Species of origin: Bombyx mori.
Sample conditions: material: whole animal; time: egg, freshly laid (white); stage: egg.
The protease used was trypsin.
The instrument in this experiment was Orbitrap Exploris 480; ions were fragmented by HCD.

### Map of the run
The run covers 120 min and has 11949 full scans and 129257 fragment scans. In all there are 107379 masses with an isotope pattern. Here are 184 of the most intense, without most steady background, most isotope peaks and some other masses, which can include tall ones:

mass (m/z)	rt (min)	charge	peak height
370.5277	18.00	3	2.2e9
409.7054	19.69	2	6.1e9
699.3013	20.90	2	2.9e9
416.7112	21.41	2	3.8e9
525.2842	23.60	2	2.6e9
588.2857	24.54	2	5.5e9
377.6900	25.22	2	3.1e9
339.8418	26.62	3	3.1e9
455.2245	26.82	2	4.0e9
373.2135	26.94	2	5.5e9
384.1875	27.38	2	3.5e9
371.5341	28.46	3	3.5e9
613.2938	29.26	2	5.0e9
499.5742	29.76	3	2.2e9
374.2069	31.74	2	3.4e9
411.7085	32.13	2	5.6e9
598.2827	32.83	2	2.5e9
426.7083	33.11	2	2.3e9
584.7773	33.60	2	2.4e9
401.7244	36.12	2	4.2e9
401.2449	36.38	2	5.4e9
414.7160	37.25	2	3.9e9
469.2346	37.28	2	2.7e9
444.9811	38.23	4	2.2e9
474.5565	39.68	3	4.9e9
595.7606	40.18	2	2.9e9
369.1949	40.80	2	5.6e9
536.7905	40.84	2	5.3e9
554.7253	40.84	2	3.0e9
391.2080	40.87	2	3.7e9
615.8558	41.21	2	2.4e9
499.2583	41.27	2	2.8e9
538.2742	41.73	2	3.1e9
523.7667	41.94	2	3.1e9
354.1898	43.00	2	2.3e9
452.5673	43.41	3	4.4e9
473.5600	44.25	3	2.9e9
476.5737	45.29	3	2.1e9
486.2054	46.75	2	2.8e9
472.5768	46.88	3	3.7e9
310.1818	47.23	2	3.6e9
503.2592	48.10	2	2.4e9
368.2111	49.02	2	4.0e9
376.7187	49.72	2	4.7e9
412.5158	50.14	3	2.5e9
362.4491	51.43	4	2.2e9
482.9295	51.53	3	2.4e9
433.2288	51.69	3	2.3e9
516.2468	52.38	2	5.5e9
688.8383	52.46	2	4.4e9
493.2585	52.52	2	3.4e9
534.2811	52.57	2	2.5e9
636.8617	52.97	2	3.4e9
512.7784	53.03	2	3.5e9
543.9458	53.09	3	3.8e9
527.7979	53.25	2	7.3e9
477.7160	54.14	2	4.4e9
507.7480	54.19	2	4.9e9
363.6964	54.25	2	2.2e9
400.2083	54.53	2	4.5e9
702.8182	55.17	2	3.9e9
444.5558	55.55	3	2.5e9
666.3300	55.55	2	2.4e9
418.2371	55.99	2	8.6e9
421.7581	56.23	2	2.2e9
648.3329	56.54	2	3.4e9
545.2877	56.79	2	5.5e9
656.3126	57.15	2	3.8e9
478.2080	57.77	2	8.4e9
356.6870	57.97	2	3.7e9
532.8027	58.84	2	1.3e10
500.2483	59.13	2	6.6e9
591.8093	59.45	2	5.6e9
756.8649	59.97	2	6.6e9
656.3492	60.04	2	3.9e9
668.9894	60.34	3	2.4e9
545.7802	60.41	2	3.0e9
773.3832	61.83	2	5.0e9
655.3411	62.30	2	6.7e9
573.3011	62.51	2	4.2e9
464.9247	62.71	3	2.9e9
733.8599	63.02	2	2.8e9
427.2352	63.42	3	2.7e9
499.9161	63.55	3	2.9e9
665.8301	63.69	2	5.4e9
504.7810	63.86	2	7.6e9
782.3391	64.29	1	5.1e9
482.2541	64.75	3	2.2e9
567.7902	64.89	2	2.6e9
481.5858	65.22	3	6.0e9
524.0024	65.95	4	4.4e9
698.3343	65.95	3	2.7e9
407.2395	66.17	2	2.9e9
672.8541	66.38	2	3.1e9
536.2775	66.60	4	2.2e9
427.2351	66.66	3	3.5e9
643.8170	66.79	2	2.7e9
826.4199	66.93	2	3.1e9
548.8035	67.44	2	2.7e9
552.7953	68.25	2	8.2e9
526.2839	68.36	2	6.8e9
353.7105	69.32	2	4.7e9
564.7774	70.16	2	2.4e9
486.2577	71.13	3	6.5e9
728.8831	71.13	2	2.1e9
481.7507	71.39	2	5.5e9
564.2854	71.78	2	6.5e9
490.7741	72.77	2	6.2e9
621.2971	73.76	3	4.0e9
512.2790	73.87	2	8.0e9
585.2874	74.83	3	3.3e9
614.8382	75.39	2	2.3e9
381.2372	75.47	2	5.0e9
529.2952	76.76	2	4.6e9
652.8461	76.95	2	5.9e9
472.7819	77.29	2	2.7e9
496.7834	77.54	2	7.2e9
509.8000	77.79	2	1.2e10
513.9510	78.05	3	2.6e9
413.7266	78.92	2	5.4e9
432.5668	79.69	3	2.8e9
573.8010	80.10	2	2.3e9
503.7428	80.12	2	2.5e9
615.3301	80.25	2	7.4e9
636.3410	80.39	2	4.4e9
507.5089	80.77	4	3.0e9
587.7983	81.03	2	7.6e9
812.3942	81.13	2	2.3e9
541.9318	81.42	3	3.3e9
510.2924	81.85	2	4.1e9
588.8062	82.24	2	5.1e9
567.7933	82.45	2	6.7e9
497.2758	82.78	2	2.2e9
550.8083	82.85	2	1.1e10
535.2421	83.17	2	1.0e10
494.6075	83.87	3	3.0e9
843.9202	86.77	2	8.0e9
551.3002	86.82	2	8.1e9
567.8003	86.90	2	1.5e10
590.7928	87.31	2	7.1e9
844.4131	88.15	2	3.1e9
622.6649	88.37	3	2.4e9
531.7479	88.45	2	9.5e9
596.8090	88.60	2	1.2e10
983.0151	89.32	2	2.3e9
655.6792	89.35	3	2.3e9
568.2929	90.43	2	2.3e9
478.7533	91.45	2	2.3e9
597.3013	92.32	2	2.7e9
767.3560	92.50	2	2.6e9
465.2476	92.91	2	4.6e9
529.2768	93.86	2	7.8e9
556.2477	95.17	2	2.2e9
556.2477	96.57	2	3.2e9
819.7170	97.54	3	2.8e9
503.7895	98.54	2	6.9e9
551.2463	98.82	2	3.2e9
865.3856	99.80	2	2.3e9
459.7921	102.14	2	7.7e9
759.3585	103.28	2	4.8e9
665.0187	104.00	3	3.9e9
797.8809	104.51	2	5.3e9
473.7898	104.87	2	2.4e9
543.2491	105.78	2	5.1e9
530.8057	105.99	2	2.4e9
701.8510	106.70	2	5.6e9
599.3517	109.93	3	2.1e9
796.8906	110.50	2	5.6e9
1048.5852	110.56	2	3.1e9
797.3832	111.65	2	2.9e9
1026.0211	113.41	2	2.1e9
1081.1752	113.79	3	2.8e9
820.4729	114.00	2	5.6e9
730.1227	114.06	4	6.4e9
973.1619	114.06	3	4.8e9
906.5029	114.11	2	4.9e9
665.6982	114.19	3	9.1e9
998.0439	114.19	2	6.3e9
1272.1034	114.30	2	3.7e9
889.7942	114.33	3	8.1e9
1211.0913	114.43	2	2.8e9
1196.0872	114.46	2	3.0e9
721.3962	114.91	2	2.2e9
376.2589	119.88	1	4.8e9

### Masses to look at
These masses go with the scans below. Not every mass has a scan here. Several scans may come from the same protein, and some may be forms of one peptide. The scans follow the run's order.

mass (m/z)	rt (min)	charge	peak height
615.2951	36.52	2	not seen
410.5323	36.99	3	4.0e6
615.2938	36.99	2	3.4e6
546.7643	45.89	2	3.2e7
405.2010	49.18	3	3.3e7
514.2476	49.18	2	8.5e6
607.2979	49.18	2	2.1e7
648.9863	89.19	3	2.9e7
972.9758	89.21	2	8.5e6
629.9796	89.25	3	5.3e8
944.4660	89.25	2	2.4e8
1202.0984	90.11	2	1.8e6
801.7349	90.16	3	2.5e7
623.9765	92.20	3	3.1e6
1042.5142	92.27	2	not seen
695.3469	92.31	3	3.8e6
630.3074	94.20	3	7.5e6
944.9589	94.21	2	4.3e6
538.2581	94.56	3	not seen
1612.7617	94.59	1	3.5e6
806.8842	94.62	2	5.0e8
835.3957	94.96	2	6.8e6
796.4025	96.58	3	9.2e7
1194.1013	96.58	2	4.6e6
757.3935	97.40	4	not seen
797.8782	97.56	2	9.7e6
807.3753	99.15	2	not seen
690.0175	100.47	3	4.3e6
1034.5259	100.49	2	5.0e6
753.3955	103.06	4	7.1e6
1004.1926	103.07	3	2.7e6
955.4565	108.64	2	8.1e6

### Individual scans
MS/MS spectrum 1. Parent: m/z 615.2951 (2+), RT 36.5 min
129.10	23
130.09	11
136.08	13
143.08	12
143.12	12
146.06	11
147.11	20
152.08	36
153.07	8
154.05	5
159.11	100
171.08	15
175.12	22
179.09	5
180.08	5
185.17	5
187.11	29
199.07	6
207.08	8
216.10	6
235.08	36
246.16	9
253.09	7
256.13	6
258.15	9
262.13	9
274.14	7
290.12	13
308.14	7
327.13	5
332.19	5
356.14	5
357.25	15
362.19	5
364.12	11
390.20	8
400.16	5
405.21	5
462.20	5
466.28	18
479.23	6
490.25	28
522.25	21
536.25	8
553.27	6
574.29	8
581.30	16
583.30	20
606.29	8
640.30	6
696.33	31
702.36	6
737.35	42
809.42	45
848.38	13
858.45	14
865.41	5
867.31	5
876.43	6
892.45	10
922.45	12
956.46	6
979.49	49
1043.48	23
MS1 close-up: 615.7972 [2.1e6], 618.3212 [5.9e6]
Hits:
#1 SVSM(ox)LDDKYR 0.99
Matched peaks: 175.12 = y1+, 466.28 = y3+, 581.30 = y4+, 696.33 = y5+, 809.42 = y6+, 405.21 = y6++, 956.46 = y7+, 1043.48 = y8+, 522.25 = y8++, 187.11 = b2+, 274.14 = b3+, 892.45 = y7-CH4SO+, 979.49 = y8-CH4SO+, 490.25 = y8-CH4SO++, 256.13 = b3-H2O+, 159.11 = a2+, 583.30 = p-CH4SO++, 606.29 = p-H2O++, 136.08 = immonium Y

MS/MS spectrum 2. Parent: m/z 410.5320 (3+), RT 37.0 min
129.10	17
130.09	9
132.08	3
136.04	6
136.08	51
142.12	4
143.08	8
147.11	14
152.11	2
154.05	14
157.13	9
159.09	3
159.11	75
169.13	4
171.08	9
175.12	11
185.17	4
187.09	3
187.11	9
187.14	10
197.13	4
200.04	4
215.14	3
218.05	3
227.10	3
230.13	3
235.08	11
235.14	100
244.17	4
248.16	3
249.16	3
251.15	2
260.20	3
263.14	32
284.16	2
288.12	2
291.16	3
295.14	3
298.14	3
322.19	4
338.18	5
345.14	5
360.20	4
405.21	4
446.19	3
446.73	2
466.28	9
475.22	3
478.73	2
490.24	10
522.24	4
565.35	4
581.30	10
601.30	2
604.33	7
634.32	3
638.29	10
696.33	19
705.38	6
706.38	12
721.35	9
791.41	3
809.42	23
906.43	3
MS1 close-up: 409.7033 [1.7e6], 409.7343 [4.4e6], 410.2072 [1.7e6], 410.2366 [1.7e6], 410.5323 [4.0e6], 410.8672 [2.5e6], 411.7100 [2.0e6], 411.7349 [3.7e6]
Same neutral mass as scan 1, in a different charge state and at about the same time. The peaks in common include scan 1's b2+, y1+, y3+, y4+, y5+, y6+, y6++ and y8++.
Hits:
#1 SVSM(ox)LDDKYR 0.99
Matched peaks: 175.12 = y1+, 338.18 = y2+, 466.28 = y3+, 581.30 = y4+, 291.16 = y4++, 696.33 = y5+, 809.42 = y6+, 405.21 = y6++, 478.73 = y7++, 522.24 = y8++, 187.11 = b2+, 791.41 = y6-H2O+, 446.73 = y7-CH4SO++, 490.24 = y8-CH4SO++, 159.11 = a2+, 136.08 = immonium Y

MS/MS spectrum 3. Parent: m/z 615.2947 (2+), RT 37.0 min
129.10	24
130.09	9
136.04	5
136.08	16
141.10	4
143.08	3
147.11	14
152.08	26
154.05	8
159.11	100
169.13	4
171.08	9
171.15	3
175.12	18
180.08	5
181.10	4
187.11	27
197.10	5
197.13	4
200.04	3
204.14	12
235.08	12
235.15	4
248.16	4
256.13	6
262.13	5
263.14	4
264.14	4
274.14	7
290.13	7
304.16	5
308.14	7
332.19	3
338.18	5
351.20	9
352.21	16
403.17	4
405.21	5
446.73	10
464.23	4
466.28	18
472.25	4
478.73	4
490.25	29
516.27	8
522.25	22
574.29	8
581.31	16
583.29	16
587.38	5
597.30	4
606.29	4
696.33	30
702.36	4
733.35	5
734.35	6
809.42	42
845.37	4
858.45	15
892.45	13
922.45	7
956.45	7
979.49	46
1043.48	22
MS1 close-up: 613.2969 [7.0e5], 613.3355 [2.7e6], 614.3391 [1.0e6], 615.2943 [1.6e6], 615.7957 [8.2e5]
The same neutral mass as scan 2, at another charge and at about the same time. Recurring here: that scan's y2+, y3+, y4+, y5+, y6+, y6++, y7++ and y8++.
Hits:
#1 SVSM(ox)LDDKYR 0.99
Matched peaks: 175.12 = y1+, 338.18 = y2+, 466.28 = y3+, 581.31 = y4+, 696.33 = y5+, 809.42 = y6+, 405.21 = y6++, 956.45 = y7+, 478.73 = y7++, 1043.48 = y8+, 522.25 = y8++, 187.11 = b2+, 274.14 = b3+, 892.45 = y7-CH4SO+, 446.73 = y7-CH4SO++, 979.49 = y8-CH4SO+, 490.25 = y8-CH4SO++, 256.13 = b3-H2O+, 403.17 = b4-H2O+, 159.11 = a2+, 583.29 = p-CH4SO++, 606.29 = p-H2O++, 235.08 = SM(ox) internal, 136.08 = immonium Y

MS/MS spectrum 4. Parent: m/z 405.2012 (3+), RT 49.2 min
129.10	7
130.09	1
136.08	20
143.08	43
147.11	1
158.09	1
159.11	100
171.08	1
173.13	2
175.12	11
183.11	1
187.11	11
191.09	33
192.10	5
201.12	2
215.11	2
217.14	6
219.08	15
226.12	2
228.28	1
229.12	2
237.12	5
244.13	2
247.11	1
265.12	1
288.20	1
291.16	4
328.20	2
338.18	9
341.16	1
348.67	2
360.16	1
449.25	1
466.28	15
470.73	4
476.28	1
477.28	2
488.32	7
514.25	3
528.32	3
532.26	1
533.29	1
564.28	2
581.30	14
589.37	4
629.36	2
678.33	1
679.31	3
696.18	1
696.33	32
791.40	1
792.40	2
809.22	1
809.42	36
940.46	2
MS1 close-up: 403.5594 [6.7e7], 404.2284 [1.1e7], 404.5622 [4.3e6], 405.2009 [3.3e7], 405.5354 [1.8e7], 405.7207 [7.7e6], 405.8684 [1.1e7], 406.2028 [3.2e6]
Against scan 2, the neutral mass is about 15.99 Da lighter. The peaks in common include scan 2's b2+, y1+, y2+, y3+, y4+, y4++, y5+ and y6+. Moved by the same mass, divided by the ion's charge: scan 2's y7++ to 470.73, y8++ to 514.25.
Hits:
#1 SVSMLDDKYR 0.99
Matched peaks: 175.12 = y1+, 338.18 = y2+, 466.28 = y3+, 581.30 = y4+, 291.16 = y4++, 696.33 = y5+, 348.67 = y5++, 809.42 = y6+, 940.46 = y7+, 470.73 = y7++, 514.25 = y8++, 187.11 = b2+, 158.09 = y1-NH3+, 449.25 = y3-NH3+, 564.28 = y4-NH3+, 679.31 = y5-NH3+, 791.40 = y6-H2O+, 792.40 = y6-NH3+, 159.11 = a2+, 191.09 = SM-CO internal, 201.12 = LD-CO internal, 219.08 = SM internal, 229.12 = LD internal, 244.13 = DK internal, 360.16 = MLD internal, 136.08 = immonium Y

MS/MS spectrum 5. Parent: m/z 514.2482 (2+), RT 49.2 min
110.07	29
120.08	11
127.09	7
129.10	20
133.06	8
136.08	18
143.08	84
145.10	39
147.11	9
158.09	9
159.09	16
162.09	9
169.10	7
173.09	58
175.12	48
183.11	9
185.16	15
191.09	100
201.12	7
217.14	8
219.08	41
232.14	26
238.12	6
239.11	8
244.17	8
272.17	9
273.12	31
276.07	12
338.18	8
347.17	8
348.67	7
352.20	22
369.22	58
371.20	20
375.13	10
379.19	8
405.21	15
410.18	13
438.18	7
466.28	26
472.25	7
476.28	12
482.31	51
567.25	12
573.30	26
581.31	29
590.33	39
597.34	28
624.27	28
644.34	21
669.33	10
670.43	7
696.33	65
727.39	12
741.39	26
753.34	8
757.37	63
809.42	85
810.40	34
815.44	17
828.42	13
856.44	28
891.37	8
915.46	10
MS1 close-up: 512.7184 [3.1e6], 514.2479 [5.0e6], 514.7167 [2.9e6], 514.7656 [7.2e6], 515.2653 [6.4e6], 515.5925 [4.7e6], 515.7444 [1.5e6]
Against scan 4, the neutral mass is about 186.10 Da lighter. The two peak together, so the shorter may have broken off the longer in the ion source. The peaks in common include scan 4's y1+, y2+, y3+, y4+, y5+, y5++ and y6+.
Hits:
#1 SMLDDKYR 0.99
Matched peaks: 175.12 = y1+, 338.18 = y2+, 466.28 = y3+, 581.31 = y4+, 696.33 = y5+, 348.67 = y5++, 809.42 = y6+, 405.21 = y6++, 219.08 = b2+, 158.09 = y1-NH3+, 191.09 = a2+, 136.08 = immonium Y

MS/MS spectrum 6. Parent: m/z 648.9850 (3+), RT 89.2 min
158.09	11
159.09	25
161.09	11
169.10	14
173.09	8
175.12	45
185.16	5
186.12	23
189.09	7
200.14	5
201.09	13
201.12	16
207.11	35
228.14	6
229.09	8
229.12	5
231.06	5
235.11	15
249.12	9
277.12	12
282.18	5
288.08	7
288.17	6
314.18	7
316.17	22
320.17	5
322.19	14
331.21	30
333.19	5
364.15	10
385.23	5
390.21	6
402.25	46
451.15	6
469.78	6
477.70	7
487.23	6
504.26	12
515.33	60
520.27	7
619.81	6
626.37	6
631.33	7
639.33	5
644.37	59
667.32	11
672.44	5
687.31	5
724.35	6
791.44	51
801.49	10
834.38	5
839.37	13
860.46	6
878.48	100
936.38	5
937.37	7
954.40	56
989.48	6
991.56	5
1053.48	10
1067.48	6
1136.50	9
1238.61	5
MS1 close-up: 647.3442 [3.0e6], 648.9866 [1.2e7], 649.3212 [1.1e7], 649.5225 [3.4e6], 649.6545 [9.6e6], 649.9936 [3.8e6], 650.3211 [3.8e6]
Hits:
#1 FK(cam)GNYGDDISFELAGVR 0.60
#2 (cam)-FKGNYGDDISFELAGVR 0.15
Matched peaks, taking the likeliest candidate: 175.12 = y1+, 331.21 = y3+, 402.25 = y4+, 515.33 = y5+, 644.37 = y6+, 791.44 = y7+, 878.48 = y8+, 991.56 = y9+, 333.19 = b2+, 390.21 = b3+, 504.26 = b4+, 667.32 = b5+, 724.35 = b6+, 839.37 = b7+, 954.40 = b8+, 477.70 = b8++, 1067.48 = b9+, 158.09 = y1-NH3+, 314.18 = y3-NH3+, 626.37 = y6-H2O+, 860.46 = y8-H2O+, 316.17 = b2-NH3+, 487.23 = b4-NH3+, 936.38 = b8-H2O+, 937.37 = b8-NH3+, 1136.50 = b10-H2O+, 639.33 = a5+, 201.12 = IS internal, 207.11 = SF-CO internal, 228.14 = AGV internal, 229.12 = DI internal, 231.06 = DD internal, 235.11 = SF internal, 249.12 = FE-CO internal, 277.12 = FE internal, 288.08 = GDD internal, 364.15 = SFE internal, 451.15 = YGDD internal

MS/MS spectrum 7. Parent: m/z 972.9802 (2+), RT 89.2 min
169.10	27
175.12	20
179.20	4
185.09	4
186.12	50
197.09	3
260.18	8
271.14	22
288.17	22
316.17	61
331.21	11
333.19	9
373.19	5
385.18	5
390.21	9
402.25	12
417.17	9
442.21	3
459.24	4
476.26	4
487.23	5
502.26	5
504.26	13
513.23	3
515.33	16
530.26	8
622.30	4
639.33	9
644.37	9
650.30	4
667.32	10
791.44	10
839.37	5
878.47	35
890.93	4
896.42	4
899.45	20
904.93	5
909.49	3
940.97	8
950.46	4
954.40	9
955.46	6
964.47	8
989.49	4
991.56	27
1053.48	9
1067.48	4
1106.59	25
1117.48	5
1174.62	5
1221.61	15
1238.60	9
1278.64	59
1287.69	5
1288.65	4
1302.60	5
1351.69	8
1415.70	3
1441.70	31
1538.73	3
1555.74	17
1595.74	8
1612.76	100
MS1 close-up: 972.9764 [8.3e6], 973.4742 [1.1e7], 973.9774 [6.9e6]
Hits:
#1 FK(cam)GNYGDDISFELAGVR 0.75
Matched peaks: 175.12 = y1+, 331.21 = y3+, 402.25 = y4+, 515.33 = y5+, 644.37 = y6+, 791.44 = y7+, 878.47 = y8+, 991.56 = y9+, 1106.59 = y10+, 1221.61 = y11+, 1278.64 = y12+, 1441.70 = y13+, 1555.74 = y14+, 1612.76 = y15+, 899.45 = y16++, 333.19 = b2+, 390.21 = b3+, 504.26 = b4+, 667.32 = b5+, 839.37 = b7+, 954.40 = b8+, 1067.48 = b9+, 1538.73 = y14-NH3+, 1595.74 = y15-NH3+, 890.93 = y16-NH3++, 316.17 = b2-NH3+, 373.19 = b3-NH3+, 487.23 = b4-NH3+, 650.30 = b5-NH3+, 476.26 = a4+, 639.33 = a5+, 964.47 = p-NH3++

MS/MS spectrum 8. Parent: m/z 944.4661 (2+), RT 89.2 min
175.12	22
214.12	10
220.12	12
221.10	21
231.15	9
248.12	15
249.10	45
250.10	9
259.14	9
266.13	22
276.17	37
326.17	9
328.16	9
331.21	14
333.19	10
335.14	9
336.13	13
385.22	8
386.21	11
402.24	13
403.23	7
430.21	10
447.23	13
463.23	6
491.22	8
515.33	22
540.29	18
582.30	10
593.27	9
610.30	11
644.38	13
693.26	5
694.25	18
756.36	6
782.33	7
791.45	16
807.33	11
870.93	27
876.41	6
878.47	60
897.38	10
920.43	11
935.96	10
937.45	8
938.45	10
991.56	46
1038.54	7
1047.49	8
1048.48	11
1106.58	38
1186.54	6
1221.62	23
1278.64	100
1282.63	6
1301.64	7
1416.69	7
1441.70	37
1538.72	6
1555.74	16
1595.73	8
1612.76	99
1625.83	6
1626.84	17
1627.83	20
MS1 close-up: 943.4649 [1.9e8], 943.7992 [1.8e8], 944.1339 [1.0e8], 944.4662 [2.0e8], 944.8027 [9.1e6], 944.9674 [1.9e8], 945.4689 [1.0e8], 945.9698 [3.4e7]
Hits:
#1 FKGNYGDDISFELAGVR 0.99
Matched peaks: 175.12 = y1+, 331.21 = y3+, 402.24 = y4+, 515.33 = y5+, 644.38 = y6+, 791.45 = y7+, 878.47 = y8+, 991.56 = y9+, 1106.58 = y10+, 1221.62 = y11+, 1278.64 = y12+, 1441.70 = y13+, 1555.74 = y14+, 1612.76 = y15+, 870.93 = y16++, 276.17 = b2+, 333.19 = b3+, 447.23 = b4+, 610.30 = b5+, 897.38 = b8+, 385.22 = y4-NH3+, 1538.72 = y14-NH3+, 1595.73 = y15-NH3+, 259.14 = b2-NH3+, 430.21 = b4-NH3+, 593.27 = b5-NH3+, 582.30 = a5+, 935.96 = p-NH3++, 463.23 = KGNY internal

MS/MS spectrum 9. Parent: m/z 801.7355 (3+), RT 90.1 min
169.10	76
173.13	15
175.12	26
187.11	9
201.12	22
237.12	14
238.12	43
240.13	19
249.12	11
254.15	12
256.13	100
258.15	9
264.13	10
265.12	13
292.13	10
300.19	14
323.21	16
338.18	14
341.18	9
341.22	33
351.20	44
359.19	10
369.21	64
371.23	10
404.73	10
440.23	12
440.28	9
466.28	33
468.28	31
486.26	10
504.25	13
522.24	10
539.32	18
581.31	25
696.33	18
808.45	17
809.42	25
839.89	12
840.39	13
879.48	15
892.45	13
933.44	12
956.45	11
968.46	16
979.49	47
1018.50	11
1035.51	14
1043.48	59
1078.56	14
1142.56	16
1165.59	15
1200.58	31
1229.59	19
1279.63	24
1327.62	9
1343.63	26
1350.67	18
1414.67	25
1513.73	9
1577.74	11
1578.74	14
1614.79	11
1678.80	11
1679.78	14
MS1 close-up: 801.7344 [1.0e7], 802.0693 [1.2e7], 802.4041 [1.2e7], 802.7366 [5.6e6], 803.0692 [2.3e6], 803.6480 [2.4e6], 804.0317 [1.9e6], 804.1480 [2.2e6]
Relative to scan 1, the neutral mass is about 1173.61 Da heavier. Shared peaks include scan 1's y1+, y3+, y4+, y5+, y6+, y7+, y8+ and y8++.
Hits:
#1 PASLVASVTYANSVSM(ox)LDDKYR 0.99
Matched peaks: 175.12 = y1+, 338.18 = y2+, 466.28 = y3+, 581.31 = y4+, 696.33 = y5+, 809.42 = y6+, 956.45 = y7+, 1043.48 = y8+, 522.24 = y8++, 1142.56 = y9+, 1229.59 = y10+, 1343.63 = y11+, 1414.67 = y12+, 1577.74 = y13+, 839.89 = y14++, 968.46 = y17++, 169.10 = b2+, 256.13 = b3+, 369.21 = b4+, 468.28 = b5+, 539.32 = b6+, 892.45 = y7-CH4SO+, 979.49 = y8-CH4SO+, 1078.56 = y9-CH4SO+, 1165.59 = y10-CH4SO+, 1279.63 = y11-CH4SO+, 1350.67 = y12-CH4SO+, 1513.73 = y13-CH4SO+, 238.12 = b3-H2O+, 351.20 = b4-H2O+, 808.45 = b9-H2O+, 173.13 = SL-CO internal, 187.11 = SV internal, 201.12 = SL internal, 237.12 = TY-CO internal, 240.13 = VAS-H2O internal, 258.15 = VAS internal, 265.12 = TY internal, 300.19 = SLV internal, 359.19 = ASVT internal, 371.23 = ASLV internal, 840.39 = y14++ M+1, 1578.74 = y13+ M+1

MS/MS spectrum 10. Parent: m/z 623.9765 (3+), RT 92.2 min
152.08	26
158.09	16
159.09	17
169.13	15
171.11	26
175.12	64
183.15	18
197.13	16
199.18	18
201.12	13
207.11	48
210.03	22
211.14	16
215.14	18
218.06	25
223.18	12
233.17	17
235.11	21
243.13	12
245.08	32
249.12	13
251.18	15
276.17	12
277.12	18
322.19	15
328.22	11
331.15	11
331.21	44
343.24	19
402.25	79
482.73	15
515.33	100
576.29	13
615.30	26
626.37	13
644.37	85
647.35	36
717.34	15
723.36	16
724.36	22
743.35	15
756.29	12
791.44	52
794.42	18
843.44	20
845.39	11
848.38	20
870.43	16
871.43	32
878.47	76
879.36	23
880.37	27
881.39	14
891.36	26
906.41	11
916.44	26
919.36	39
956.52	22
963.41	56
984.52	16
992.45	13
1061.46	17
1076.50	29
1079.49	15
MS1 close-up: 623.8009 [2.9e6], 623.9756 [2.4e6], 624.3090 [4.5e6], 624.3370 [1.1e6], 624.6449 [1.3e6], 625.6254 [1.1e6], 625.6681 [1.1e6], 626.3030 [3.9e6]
Hits:
#1 FKGNYGD(-h2o)DISFELAGVR 0.45
#2 FKGNYGDD(-h2o)ISFELAGVR 0.45
Matched peaks, taking the likeliest candidate: 175.12 = y1+, 331.21 = y3+, 402.25 = y4+, 515.33 = y5+, 644.37 = y6+, 791.44 = y7+, 878.47 = y8+, 276.17 = b2+, 879.36 = b8+, 992.45 = b9+, 1079.49 = b10+, 158.09 = y1-NH3+, 626.37 = y6-H2O+, 1061.46 = b10-H2O+

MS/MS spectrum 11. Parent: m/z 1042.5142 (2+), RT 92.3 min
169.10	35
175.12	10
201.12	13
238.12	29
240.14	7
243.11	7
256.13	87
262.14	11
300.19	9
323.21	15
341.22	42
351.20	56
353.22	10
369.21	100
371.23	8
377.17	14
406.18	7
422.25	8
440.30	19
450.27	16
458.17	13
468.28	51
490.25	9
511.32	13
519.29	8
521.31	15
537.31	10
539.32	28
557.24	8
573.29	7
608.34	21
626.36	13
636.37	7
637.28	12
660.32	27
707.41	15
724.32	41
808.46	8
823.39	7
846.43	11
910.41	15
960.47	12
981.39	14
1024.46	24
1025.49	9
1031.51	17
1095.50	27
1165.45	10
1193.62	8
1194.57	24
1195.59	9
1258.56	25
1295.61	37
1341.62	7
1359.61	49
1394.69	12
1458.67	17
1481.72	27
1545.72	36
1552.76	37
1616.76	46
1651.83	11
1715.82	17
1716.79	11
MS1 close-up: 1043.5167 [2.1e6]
Against scan 9, the neutral mass is about 319.17 Da lighter. Recurring here: that scan's b2+, b3+, b4+, b5+ and b6+. Moved by the same mass: that scan's y4+ to 262.14 (y2+ here), y5+ to 377.17 (y3+ here), y6+ to 490.25 (y4+ here), y7+ to 637.28 (y5+ here), y8+ to 724.32 (y6+ here).
Hits:
#1 PASLVASVTYANSVSM(ox)LDDK 0.99
Matched peaks: 262.14 = y2+, 377.17 = y3+, 490.25 = y4+, 637.28 = y5+, 724.32 = y6+, 823.39 = y7+, 910.41 = y8+, 1024.46 = y9+, 1095.50 = y10+, 1258.56 = y11+, 1359.61 = y12+, 1458.67 = y13+, 1545.72 = y14+, 1616.76 = y15+, 1715.82 = y16+, 169.10 = b2+, 256.13 = b3+, 369.21 = b4+, 468.28 = b5+, 539.32 = b6+, 626.36 = b7+, 573.29 = y5-CH4SO+, 660.32 = y6-CH4SO+, 1031.51 = y10-CH4SO+, 1194.57 = y11-CH4SO+, 1295.61 = y12-CH4SO+, 1341.62 = y12-H2O+, 1394.69 = y13-CH4SO+, 1481.72 = y14-CH4SO+, 1552.76 = y15-CH4SO+, 1651.83 = y16-CH4SO+, 238.12 = b3-H2O+, 351.20 = b4-H2O+, 450.27 = b5-H2O+, 521.31 = b6-H2O+, 608.34 = b7-H2O+, 707.41 = b8-H2O+, 808.46 = b9-H2O+, 341.22 = a4+, 511.32 = a6+, 201.12 = SL internal, 300.19 = SLV internal, 371.23 = ASLV internal

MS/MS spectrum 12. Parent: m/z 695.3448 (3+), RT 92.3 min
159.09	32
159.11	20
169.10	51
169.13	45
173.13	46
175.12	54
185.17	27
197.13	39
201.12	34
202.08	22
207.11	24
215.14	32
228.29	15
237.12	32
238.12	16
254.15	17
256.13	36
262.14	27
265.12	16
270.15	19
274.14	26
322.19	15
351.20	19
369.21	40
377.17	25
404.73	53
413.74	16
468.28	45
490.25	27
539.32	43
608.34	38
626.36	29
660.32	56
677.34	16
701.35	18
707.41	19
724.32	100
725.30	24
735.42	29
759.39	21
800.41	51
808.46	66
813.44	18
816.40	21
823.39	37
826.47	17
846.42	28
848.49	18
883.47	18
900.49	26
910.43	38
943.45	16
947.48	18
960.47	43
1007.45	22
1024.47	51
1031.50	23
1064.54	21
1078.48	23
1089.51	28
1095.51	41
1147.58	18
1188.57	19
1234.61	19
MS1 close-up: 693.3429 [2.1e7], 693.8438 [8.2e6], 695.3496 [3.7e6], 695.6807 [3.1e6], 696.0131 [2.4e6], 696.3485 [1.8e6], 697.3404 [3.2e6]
The same neutral mass as scan 11, at another charge and at about the same time. The peaks in common include scan 11's y2+, y3+, y4+, y6+, y7+, y8+, y9+ and y10+.
Hits:
#1 PASLVASVTYANSVSM(ox)LDDK 0.99
Matched peaks: 262.14 = y2+, 377.17 = y3+, 490.25 = y4+, 724.32 = y6+, 823.39 = y7+, 910.43 = y8+, 1024.47 = y9+, 1095.51 = y10+, 169.10 = b2+, 256.13 = b3+, 369.21 = b4+, 468.28 = b5+, 539.32 = b6+, 626.36 = b7+, 826.47 = b9+, 660.32 = y6-CH4SO+, 759.39 = y7-CH4SO+, 846.42 = y8-CH4SO+, 960.47 = y9-CH4SO+, 1007.45 = y9-NH3+, 1031.50 = y10-CH4SO+, 1078.48 = y10-NH3+, 238.12 = b3-H2O+, 351.20 = b4-H2O+, 608.34 = b7-H2O+, 707.41 = b8-H2O+, 808.46 = b9-H2O+, 173.13 = SL-CO internal, 201.12 = SL internal, 202.08 = NS internal, 237.12 = TY-CO internal, 265.12 = TY internal, 274.14 = SVS internal

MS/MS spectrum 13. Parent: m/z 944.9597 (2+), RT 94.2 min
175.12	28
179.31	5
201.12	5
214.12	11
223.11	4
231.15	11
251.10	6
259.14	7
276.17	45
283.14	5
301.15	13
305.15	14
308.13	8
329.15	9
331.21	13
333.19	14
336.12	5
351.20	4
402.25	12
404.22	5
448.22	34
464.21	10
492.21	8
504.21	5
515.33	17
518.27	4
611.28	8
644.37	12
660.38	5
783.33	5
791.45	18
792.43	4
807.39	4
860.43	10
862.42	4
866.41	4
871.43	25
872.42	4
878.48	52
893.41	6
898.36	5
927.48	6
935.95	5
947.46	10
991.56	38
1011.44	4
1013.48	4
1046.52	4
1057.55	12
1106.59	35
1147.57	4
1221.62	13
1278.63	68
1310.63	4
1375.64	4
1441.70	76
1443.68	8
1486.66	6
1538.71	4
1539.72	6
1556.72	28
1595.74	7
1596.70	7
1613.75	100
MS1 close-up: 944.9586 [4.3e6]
Against scan 8, this peptide measures about 0.99 Da heavier. The peaks in common include that scan's y6+, y7+, y8+, y9+, y10+, y11+, y12+ and y13+. Moved by the same mass: scan 8's b4+ to 448.22, b5+ to 611.28, b8+ to 898.36, y14+ to 1556.72, y15+ to 1613.75.
Hits:
#1 FKGN(deam)YGDDISFELAGVR 0.99
Matched peaks: 175.12 = y1+, 331.21 = y3+, 515.33 = y5+, 644.37 = y6+, 791.45 = y7+, 878.48 = y8+, 991.56 = y9+, 1106.59 = y10+, 1221.62 = y11+, 1278.63 = y12+, 1441.70 = y13+, 1556.72 = y14+, 1613.75 = y15+, 871.43 = y16++, 276.17 = b2+, 333.19 = b3+, 448.22 = b4+, 611.28 = b5+, 783.33 = b7+, 898.36 = b8+, 1011.44 = b9+, 1538.71 = y14-H2O+, 1595.74 = y15-H2O+, 862.42 = y16-H2O++, 259.14 = b2-NH3+, 935.95 = p-H2O++, 201.12 = IS internal, 301.15 = KGN(deam) internal, 336.12 = GN(deam)Y internal, 464.21 = KGN(deam)Y internal, 1539.72 = y14-H2O+ M+1

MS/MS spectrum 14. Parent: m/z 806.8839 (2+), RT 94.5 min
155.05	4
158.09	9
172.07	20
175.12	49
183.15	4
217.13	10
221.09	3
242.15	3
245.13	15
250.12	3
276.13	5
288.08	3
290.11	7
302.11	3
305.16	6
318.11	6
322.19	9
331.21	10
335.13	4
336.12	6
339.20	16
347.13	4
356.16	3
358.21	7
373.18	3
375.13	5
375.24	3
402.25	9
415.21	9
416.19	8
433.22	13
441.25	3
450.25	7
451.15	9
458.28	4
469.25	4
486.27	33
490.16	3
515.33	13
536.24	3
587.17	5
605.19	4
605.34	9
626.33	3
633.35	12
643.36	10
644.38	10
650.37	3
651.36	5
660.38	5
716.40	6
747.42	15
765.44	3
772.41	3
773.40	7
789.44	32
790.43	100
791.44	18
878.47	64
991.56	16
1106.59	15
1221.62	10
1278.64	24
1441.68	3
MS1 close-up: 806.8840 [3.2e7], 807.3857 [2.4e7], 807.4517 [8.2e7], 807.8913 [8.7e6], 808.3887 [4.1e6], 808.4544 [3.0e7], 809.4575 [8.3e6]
Against scan 8, this peptide measures about 275.16 Da lighter. The peaks in common include scan 8's y5+, y6+, y7+, y8+, y9+, y10+, y11+ and y12+. Shifted by that mass: scan 8's b4+ to 172.07 (b2+ here), b5+ to 335.13 (b3+ here).
Hits:
#1 GNYGDDISFELAGVR 0.99
Matched peaks: 175.12 = y1+, 331.21 = y3+, 402.25 = y4+, 515.33 = y5+, 644.38 = y6+, 791.44 = y7+, 878.47 = y8+, 991.56 = y9+, 1106.59 = y10+, 1221.62 = y11+, 1278.64 = y12+, 172.07 = b2+, 335.13 = b3+, 158.09 = y1-NH3+, 155.05 = b2-NH3+, 318.11 = b3-NH3+, 375.13 = b4-NH3+, 490.16 = b5-NH3+, 605.19 = b6-NH3+, 221.09 = YG internal, 242.15 = LAG internal, 288.08 = GDD internal, 336.12 = YGD internal, 451.15 = YGDD internal

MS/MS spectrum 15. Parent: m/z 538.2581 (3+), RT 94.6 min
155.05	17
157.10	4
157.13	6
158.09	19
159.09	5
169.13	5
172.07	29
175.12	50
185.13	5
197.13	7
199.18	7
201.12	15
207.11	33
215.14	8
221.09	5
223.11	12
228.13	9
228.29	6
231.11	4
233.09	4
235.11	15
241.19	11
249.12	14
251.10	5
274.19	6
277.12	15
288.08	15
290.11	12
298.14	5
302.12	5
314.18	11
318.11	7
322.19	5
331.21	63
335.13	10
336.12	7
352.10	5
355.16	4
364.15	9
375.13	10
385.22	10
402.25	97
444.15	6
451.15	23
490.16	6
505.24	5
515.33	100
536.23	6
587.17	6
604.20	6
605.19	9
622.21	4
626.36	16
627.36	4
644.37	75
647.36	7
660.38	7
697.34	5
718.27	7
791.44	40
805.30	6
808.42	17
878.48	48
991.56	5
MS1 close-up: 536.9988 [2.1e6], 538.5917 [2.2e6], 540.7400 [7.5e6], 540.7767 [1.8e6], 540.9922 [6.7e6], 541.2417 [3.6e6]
The same neutral mass as scan 14, in a different charge state and at about the same time. Shared peaks include scan 14's y1+, y3+, y4+, y5+, y6+, y7+, y8+ and y9+.
Hits:
#1 GNYGDDISFELAGVR 0.99
Matched peaks: 175.12 = y1+, 274.19 = y2+, 331.21 = y3+, 402.25 = y4+, 515.33 = y5+, 644.37 = y6+, 791.44 = y7+, 878.48 = y8+, 991.56 = y9+, 172.07 = b2+, 335.13 = b3+, 622.21 = b6+, 158.09 = y1-NH3+, 314.18 = y3-NH3+, 385.22 = y4-NH3+, 626.36 = y6-H2O+, 155.05 = b2-NH3+, 318.11 = b3-NH3+, 375.13 = b4-NH3+, 490.16 = b5-NH3+, 604.20 = b6-H2O+, 605.19 = b6-NH3+, 718.27 = b7-NH3+, 805.30 = b8-NH3+, 157.10 = GV internal, 157.13 = LA-CO internal, 185.13 = LA internal, 201.12 = IS internal, 207.11 = SF-CO internal, 221.09 = YG internal, 228.13 = AGV internal, 235.11 = SF internal, 249.12 = FE-CO internal, 277.12 = FE internal, 288.08 = GDD internal, 336.12 = YGD internal, 451.15 = YGDD internal

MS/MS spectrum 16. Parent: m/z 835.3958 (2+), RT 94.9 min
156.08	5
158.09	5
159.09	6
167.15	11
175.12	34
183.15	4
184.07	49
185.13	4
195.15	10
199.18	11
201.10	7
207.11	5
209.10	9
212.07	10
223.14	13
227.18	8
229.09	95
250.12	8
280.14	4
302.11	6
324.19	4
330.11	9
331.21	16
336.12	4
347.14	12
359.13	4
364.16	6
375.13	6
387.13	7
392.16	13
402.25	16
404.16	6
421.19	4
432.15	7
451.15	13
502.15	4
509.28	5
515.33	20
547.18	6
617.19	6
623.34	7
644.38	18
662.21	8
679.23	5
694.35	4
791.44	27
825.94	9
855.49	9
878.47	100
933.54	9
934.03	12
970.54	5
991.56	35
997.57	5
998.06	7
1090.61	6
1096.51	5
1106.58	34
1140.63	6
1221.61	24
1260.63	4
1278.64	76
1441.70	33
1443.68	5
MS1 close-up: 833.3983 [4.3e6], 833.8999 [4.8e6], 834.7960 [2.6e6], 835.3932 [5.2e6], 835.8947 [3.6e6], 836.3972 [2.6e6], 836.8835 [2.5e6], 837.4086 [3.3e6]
Relative to scan 14, the neutral mass is about 57.02 Da heavier. The peaks in common include scan 14's y5+, y6+, y7+, y8+, y9+, y10+, y11+ and y12+. Moved by the same mass: scan 14's b2+ to 229.09, b3+ to 392.16.
Hits:
#1 (cam)-GNYGDDISFELAGVR 0.50
Matched peaks: 175.12 = y1+, 331.21 = y3+, 402.25 = y4+, 515.33 = y5+, 644.38 = y6+, 791.44 = y7+, 878.47 = y8+, 991.56 = y9+, 1106.58 = y10+, 1221.61 = y11+, 1278.64 = y12+, 1441.70 = y13+, 229.09 = b2+, 392.16 = b3+, 158.09 = y1-NH3+, 1260.63 = y12-H2O+, 212.07 = b2-NH3+, 375.13 = b3-NH3+, 432.15 = b4-NH3+, 547.18 = b5-NH3+, 662.21 = b6-NH3+, 201.10 = a2+, 364.16 = a3+, 185.13 = LA internal, 451.15 = YGDD internal

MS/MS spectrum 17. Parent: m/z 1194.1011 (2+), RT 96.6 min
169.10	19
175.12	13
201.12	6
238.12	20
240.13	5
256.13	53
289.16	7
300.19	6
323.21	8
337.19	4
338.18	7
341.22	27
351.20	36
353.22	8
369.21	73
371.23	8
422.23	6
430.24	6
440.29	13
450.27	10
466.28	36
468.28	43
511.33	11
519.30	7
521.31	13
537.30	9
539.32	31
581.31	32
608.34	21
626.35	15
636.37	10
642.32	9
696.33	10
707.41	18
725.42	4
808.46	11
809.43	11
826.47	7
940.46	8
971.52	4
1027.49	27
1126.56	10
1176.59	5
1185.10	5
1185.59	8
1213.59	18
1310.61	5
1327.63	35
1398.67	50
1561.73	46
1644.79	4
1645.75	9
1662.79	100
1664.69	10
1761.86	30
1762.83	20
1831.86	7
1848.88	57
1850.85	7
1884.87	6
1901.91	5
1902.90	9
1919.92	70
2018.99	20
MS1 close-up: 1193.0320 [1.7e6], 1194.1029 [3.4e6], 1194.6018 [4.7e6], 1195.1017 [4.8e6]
Against scan 9, this peptide measures about 16.00 Da lighter. Recurring here: that scan's b4+, b5+, b6+, y1+, y2+, y3+, y4+ and y5+. Moved by the same mass: scan 9's y7+ to 940.46, y8+ to 1027.49, y9+ to 1126.56, y10+ to 1213.59, y11+ to 1327.63.
Hits:
#1 PASLVASVTYANSVSMLDDKYR 0.98
Matched peaks: 175.12 = y1+, 338.18 = y2+, 466.28 = y3+, 581.31 = y4+, 696.33 = y5+, 940.46 = y7+, 1027.49 = y8+, 1126.56 = y9+, 1213.59 = y10+, 1327.63 = y11+, 1398.67 = y12+, 1561.73 = y13+, 1662.79 = y14+, 1761.86 = y15+, 1848.88 = y16+, 1919.92 = y17+, 2018.99 = y18+, 169.10 = b2+, 256.13 = b3+, 369.21 = b4+, 468.28 = b5+, 539.32 = b6+, 626.35 = b7+, 725.42 = b8+, 826.47 = b9+, 1310.61 = y11-NH3+, 1645.75 = y14-NH3+, 1831.86 = y16-NH3+, 1901.91 = y17-H2O+, 1902.90 = y17-NH3+, 238.12 = b3-H2O+, 351.20 = b4-H2O+, 450.27 = b5-H2O+, 521.31 = b6-H2O+, 608.34 = b7-H2O+, 707.41 = b8-H2O+, 808.46 = b9-H2O+, 971.52 = b10-H2O+, 341.22 = a4+, 440.29 = a5+, 511.33 = a6+, 1185.10 = p-H2O++, 1185.59 = p-NH3++, 201.12 = SL internal, 300.19 = SLV internal, 371.23 = ASLV internal

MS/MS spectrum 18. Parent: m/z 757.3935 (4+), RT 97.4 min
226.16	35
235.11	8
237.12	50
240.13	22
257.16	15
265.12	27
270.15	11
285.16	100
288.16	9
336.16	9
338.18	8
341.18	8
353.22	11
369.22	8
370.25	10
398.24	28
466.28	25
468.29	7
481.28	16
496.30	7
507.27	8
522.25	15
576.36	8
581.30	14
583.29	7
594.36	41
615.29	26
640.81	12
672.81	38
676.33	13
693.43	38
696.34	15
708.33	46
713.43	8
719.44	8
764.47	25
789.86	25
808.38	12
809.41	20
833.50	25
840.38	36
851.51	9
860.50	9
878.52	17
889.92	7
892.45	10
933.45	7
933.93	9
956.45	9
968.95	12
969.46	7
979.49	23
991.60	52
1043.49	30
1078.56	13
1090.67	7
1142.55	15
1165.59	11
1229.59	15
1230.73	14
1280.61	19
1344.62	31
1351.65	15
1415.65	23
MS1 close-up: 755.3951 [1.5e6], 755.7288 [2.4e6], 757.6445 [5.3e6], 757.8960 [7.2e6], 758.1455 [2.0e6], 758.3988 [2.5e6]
Relative to scan 9, this peptide measures about 623.36 Da heavier. Recurring here: scan 9's y4+, y5+, y6+, y7+, y8+, y8++, y9+ and y10+.
Hits:
#1 GNLIPKPASLVASVTYAN(deam)SVSM(ox)LDDKYR 0.99
Matched peaks: 338.18 = y2+, 466.28 = y3+, 581.30 = y4+, 696.34 = y5+, 809.41 = y6+, 956.45 = y7+, 1043.49 = y8+, 522.25 = y8++, 1142.55 = y9+, 1229.59 = y10+, 615.29 = y10++, 1344.62 = y11+, 672.81 = y11++, 1415.65 = y12+, 708.33 = y12++, 789.86 = y13++, 840.38 = y14++, 889.92 = y15++, 933.45 = y16++, 968.95 = y17++, 285.16 = b3+, 398.24 = b4+, 878.52 = b9+, 991.60 = b10+, 496.30 = b10++, 1090.67 = b11+, 892.45 = y7-CH4SO+, 979.49 = y8-CH4SO+, 1078.56 = y9-CH4SO+, 1280.61 = y11-CH4SO+, 640.81 = y11-CH4SO++, 1351.65 = y12-CH4SO+, 676.33 = y12-CH4SO++, 808.38 = y14-CH4SO++, 860.50 = b9-H2O+, 1230.73 = b13-H2O+, 257.16 = a3+, 370.25 = a4+, 226.16 = PK internal, 235.11 = YA internal, 237.12 = TY-CO internal, 265.12 = TY internal, 270.15 = SVT-H2O internal, 288.16 = SVT internal, 336.16 = TYA internal, 369.22 = PASL internal, 468.29 = PASLV internal, 481.28 = PKPAS internal, 594.36 = PKPASL internal

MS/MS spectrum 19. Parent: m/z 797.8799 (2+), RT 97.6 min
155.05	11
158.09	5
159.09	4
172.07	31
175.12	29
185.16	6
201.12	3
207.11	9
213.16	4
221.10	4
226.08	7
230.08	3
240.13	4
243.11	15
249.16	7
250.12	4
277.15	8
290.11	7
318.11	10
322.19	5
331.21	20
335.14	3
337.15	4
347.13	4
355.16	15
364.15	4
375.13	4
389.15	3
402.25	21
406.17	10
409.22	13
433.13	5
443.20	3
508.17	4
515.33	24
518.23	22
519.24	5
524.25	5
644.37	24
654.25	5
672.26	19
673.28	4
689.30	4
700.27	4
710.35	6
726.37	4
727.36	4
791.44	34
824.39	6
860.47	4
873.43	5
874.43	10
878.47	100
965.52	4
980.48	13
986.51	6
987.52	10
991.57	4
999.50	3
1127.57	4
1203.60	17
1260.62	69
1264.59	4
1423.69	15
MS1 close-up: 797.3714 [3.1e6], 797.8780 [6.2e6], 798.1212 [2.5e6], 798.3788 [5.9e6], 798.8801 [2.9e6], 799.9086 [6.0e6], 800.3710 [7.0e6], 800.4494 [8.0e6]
Hits:
#1 GNYGD(-h2o)DISFELAGVR 0.45
#2 GNYGDD(-h2o)ISFELAGVR 0.45
Matched peaks, taking the likeliest candidate: 175.12 = y1+, 331.21 = y3+, 402.25 = y4+, 515.33 = y5+, 644.37 = y6+, 791.44 = y7+, 878.47 = y8+, 991.57 = y9+, 1203.60 = y11+, 1260.62 = y12+, 1423.69 = y13+, 172.07 = b2+, 335.14 = b3+, 158.09 = y1-NH3+, 860.47 = y8-H2O+, 155.05 = b2-NH3+, 318.11 = b3-NH3+, 375.13 = b4-NH3+, 201.12 = IS internal, 433.13 = YGD(-h2o)D internal

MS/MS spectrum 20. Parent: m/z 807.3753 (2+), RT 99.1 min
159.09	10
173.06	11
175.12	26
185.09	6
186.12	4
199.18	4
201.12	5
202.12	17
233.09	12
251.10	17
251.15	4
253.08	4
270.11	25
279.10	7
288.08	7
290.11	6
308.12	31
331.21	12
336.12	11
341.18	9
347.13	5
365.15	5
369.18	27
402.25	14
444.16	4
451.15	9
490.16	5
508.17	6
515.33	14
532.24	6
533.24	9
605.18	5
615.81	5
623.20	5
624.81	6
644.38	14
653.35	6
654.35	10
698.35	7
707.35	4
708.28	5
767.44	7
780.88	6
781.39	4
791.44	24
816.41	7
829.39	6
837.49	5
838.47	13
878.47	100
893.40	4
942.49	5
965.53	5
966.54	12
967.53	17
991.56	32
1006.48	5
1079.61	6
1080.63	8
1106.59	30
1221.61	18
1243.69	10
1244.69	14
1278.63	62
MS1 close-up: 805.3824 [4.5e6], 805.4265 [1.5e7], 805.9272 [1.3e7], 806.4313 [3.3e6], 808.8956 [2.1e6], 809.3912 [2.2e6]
Against scan 14, this peptide measures about 0.98 Da heavier. The peaks in common include that scan's y5+, y6+, y7+, y8+, y9+, y10+, y11+ and y12+. Shifted by that mass: scan 14's b2+ to 173.06, b3+ to 336.12.
Hits:
#1 GN(deam)YGDDISFELAGVR 0.95
Matched peaks: 175.12 = y1+, 331.21 = y3+, 402.25 = y4+, 515.33 = y5+, 644.38 = y6+, 791.44 = y7+, 878.47 = y8+, 991.56 = y9+, 1106.59 = y10+, 1221.61 = y11+, 1278.63 = y12+, 173.06 = b2+, 336.12 = b3+, 508.17 = b5+, 623.20 = b6+, 490.16 = b5-H2O+, 605.18 = b6-H2O+, 308.12 = a3+, 201.12 = IS internal, 251.10 = N(deam)Y-CO internal, 279.10 = N(deam)Y internal, 288.08 = GDD internal, 451.15 = N(deam)YGD internal

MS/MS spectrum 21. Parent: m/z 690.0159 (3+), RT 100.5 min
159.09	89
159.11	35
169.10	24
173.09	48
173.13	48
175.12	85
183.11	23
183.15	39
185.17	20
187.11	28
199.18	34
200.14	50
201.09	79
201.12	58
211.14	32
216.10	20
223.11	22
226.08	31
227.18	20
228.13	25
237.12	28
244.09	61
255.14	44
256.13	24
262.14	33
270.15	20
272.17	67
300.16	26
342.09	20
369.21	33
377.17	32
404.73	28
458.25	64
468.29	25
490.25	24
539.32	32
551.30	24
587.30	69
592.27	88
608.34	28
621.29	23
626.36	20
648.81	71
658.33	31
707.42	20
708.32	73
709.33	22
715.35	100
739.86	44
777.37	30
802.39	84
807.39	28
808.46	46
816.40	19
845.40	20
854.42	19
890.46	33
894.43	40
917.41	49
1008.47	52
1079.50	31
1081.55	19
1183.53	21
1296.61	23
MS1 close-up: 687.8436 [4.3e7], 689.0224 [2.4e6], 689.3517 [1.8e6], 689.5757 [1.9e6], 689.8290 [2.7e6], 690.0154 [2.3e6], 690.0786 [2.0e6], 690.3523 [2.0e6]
Against scan 12, this peptide measures about 15.99 Da lighter. The peaks in common include scan 12's b3+, b4+, b5+, b6+, b7+, y2+, y3+ and y4+. Moved by the same mass: scan 12's y7+ to 807.39, y8+ to 894.43, y9+ to 1008.47, y10+ to 1079.50.
Hits:
#1 PASLVASVTYANSVSMLDDK 0.99
Matched peaks: 262.14 = y2+, 377.17 = y3+, 490.25 = y4+, 621.29 = y5+, 708.32 = y6+, 807.39 = y7+, 894.43 = y8+, 1008.47 = y9+, 1079.50 = y10+, 169.10 = b2+, 256.13 = b3+, 369.21 = b4+, 468.29 = b5+, 539.32 = b6+, 626.36 = b7+, 608.34 = b7-H2O+, 707.42 = b8-H2O+, 808.46 = b9-H2O+, 228.13 = a3+

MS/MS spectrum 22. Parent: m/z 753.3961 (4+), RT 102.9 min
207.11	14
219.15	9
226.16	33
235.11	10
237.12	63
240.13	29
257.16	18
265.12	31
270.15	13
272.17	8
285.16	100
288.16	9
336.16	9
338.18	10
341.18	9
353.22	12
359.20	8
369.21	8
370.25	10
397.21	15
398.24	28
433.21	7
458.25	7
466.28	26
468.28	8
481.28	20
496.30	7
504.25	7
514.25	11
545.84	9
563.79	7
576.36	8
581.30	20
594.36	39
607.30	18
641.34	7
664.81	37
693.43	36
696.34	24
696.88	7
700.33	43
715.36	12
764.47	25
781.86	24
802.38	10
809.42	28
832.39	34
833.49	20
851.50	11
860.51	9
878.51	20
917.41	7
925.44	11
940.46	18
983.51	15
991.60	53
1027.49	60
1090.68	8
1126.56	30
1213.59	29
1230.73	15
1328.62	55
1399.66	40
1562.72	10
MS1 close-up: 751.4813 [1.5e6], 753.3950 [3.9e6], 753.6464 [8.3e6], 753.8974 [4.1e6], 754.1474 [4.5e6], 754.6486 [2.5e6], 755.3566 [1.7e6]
Compared with scan 18, the neutral mass is about 15.99 Da lighter. Recurring here: that scan's b9+, b10+, b10++, y2+, y3+, y4+, y5+ and y6+. Moved by the same mass, divided by the ion's charge: scan 18's y7+ to 940.46, y8+ to 1027.49, y8++ to 514.25, y9+ to 1126.56, y10+ to 1213.59.
Hits:
#1 GNLIPKPASLVASVTYAN(deam)SVSMLDDKYR 0.99
Matched peaks: 338.18 = y2+, 466.28 = y3+, 581.30 = y4+, 696.34 = y5+, 809.42 = y6+, 940.46 = y7+, 1027.49 = y8+, 514.25 = y8++, 1126.56 = y9+, 563.79 = y9++, 1213.59 = y10+, 607.30 = y10++, 1328.62 = y11+, 664.81 = y11++, 1399.66 = y12+, 700.33 = y12++, 1562.72 = y13+, 781.86 = y13++, 832.39 = y14++, 925.44 = y16++, 285.16 = b3+, 398.24 = b4+, 878.51 = b9+, 991.60 = b10+, 496.30 = b10++, 545.84 = b11++, 860.51 = b9-H2O+, 1230.73 = b13-H2O+, 257.16 = a3+, 207.11 = YA-CO internal, 226.16 = PK internal, 235.11 = YA internal, 237.12 = TY-CO internal, 265.12 = TY internal, 270.15 = SVT-H2O internal, 288.16 = SVT internal, 336.16 = TYA internal, 369.21 = PASL internal, 468.28 = PASLV internal, 481.28 = PKPAS internal, 594.36 = PKPASL internal

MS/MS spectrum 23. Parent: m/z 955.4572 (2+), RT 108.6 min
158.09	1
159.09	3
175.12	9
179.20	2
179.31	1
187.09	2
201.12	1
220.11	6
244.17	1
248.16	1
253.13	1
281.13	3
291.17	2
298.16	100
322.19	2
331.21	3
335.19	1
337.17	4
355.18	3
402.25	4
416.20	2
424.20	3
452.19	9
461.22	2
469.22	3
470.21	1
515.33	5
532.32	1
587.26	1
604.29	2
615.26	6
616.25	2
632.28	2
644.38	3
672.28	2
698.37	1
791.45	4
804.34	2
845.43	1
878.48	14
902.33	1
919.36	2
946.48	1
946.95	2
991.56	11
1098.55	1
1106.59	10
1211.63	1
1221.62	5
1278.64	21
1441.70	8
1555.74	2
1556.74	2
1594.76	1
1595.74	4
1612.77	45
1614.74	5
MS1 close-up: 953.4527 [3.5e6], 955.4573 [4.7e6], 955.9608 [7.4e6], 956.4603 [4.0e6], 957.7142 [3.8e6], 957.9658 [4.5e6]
Hits: unidentified

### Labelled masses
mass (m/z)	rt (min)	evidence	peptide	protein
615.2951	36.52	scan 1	SVSM(ox)LDDKYR	I
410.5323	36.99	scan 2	SVSM(ox)LDDKYR	I
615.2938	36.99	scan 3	SVSM(ox)LDDKYR	I
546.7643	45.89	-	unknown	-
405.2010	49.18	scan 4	SVSMLDDKYR	I
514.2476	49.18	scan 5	SMLDDKYR	I
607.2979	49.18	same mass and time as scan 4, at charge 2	SVSMLDDKYR	I
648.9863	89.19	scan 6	FK(cam)GNYGDDISFELAGVR (uncertain)	I, if the peptide is right
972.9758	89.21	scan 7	FK(cam)GNYGDDISFELAGVR (uncertain)	I, if the peptide is right
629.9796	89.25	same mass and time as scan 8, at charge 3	FKGNYGDDISFELAGVR	I
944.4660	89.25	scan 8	FKGNYGDDISFELAGVR	I
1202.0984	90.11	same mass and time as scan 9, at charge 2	PASLVASVTYANSVSM(ox)LDDKYR	I
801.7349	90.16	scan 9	PASLVASVTYANSVSM(ox)LDDKYR	I
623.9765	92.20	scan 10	FKGNYGD(-h2o)DISFELAGVR (site uncertain)	I
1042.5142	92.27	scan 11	PASLVASVTYANSVSM(ox)LDDK	I
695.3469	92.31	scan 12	PASLVASVTYANSVSM(ox)LDDK	I
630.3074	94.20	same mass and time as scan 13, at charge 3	FKGN(deam)YGDDISFELAGVR	I
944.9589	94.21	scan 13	FKGN(deam)YGDDISFELAGVR	I
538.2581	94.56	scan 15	GNYGDDISFELAGVR	I
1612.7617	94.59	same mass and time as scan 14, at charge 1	GNYGDDISFELAGVR	I
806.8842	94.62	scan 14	GNYGDDISFELAGVR	I
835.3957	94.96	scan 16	(cam)-GNYGDDISFELAGVR (uncertain)	I, if the peptide is right
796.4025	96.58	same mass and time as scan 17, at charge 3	PASLVASVTYANSVSMLDDKYR	I
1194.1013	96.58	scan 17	PASLVASVTYANSVSMLDDKYR	I
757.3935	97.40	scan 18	GNLIPKPASLVASVTYAN(deam)SVSM(ox)LDDKYR	I
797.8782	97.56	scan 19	GNYGD(-h2o)DISFELAGVR (site uncertain)	I
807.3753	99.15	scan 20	GN(deam)YGDDISFELAGVR	I
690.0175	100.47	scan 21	PASLVASVTYANSVSMLDDK	I
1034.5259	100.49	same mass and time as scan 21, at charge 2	PASLVASVTYANSVSMLDDK	I
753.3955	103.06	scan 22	GNLIPKPASLVASVTYAN(deam)SVSMLDDKYR	I
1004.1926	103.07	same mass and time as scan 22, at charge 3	GNLIPKPASLVASVTYAN(deam)SVSMLDDKYR	I
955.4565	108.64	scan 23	unknown	-

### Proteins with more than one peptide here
- Scans 1, 2, 3, 4, 5, 8, 9, 10, 11, 12, 13, 14, 15, 17, 18, 19, 20, 21 and 22: 7 peptides of Apolipophorin protein (I, G1UIS8). These scans cover residues 1645-1689 of its 3317 residues. Scans 6, 7 and 16 may belong here too.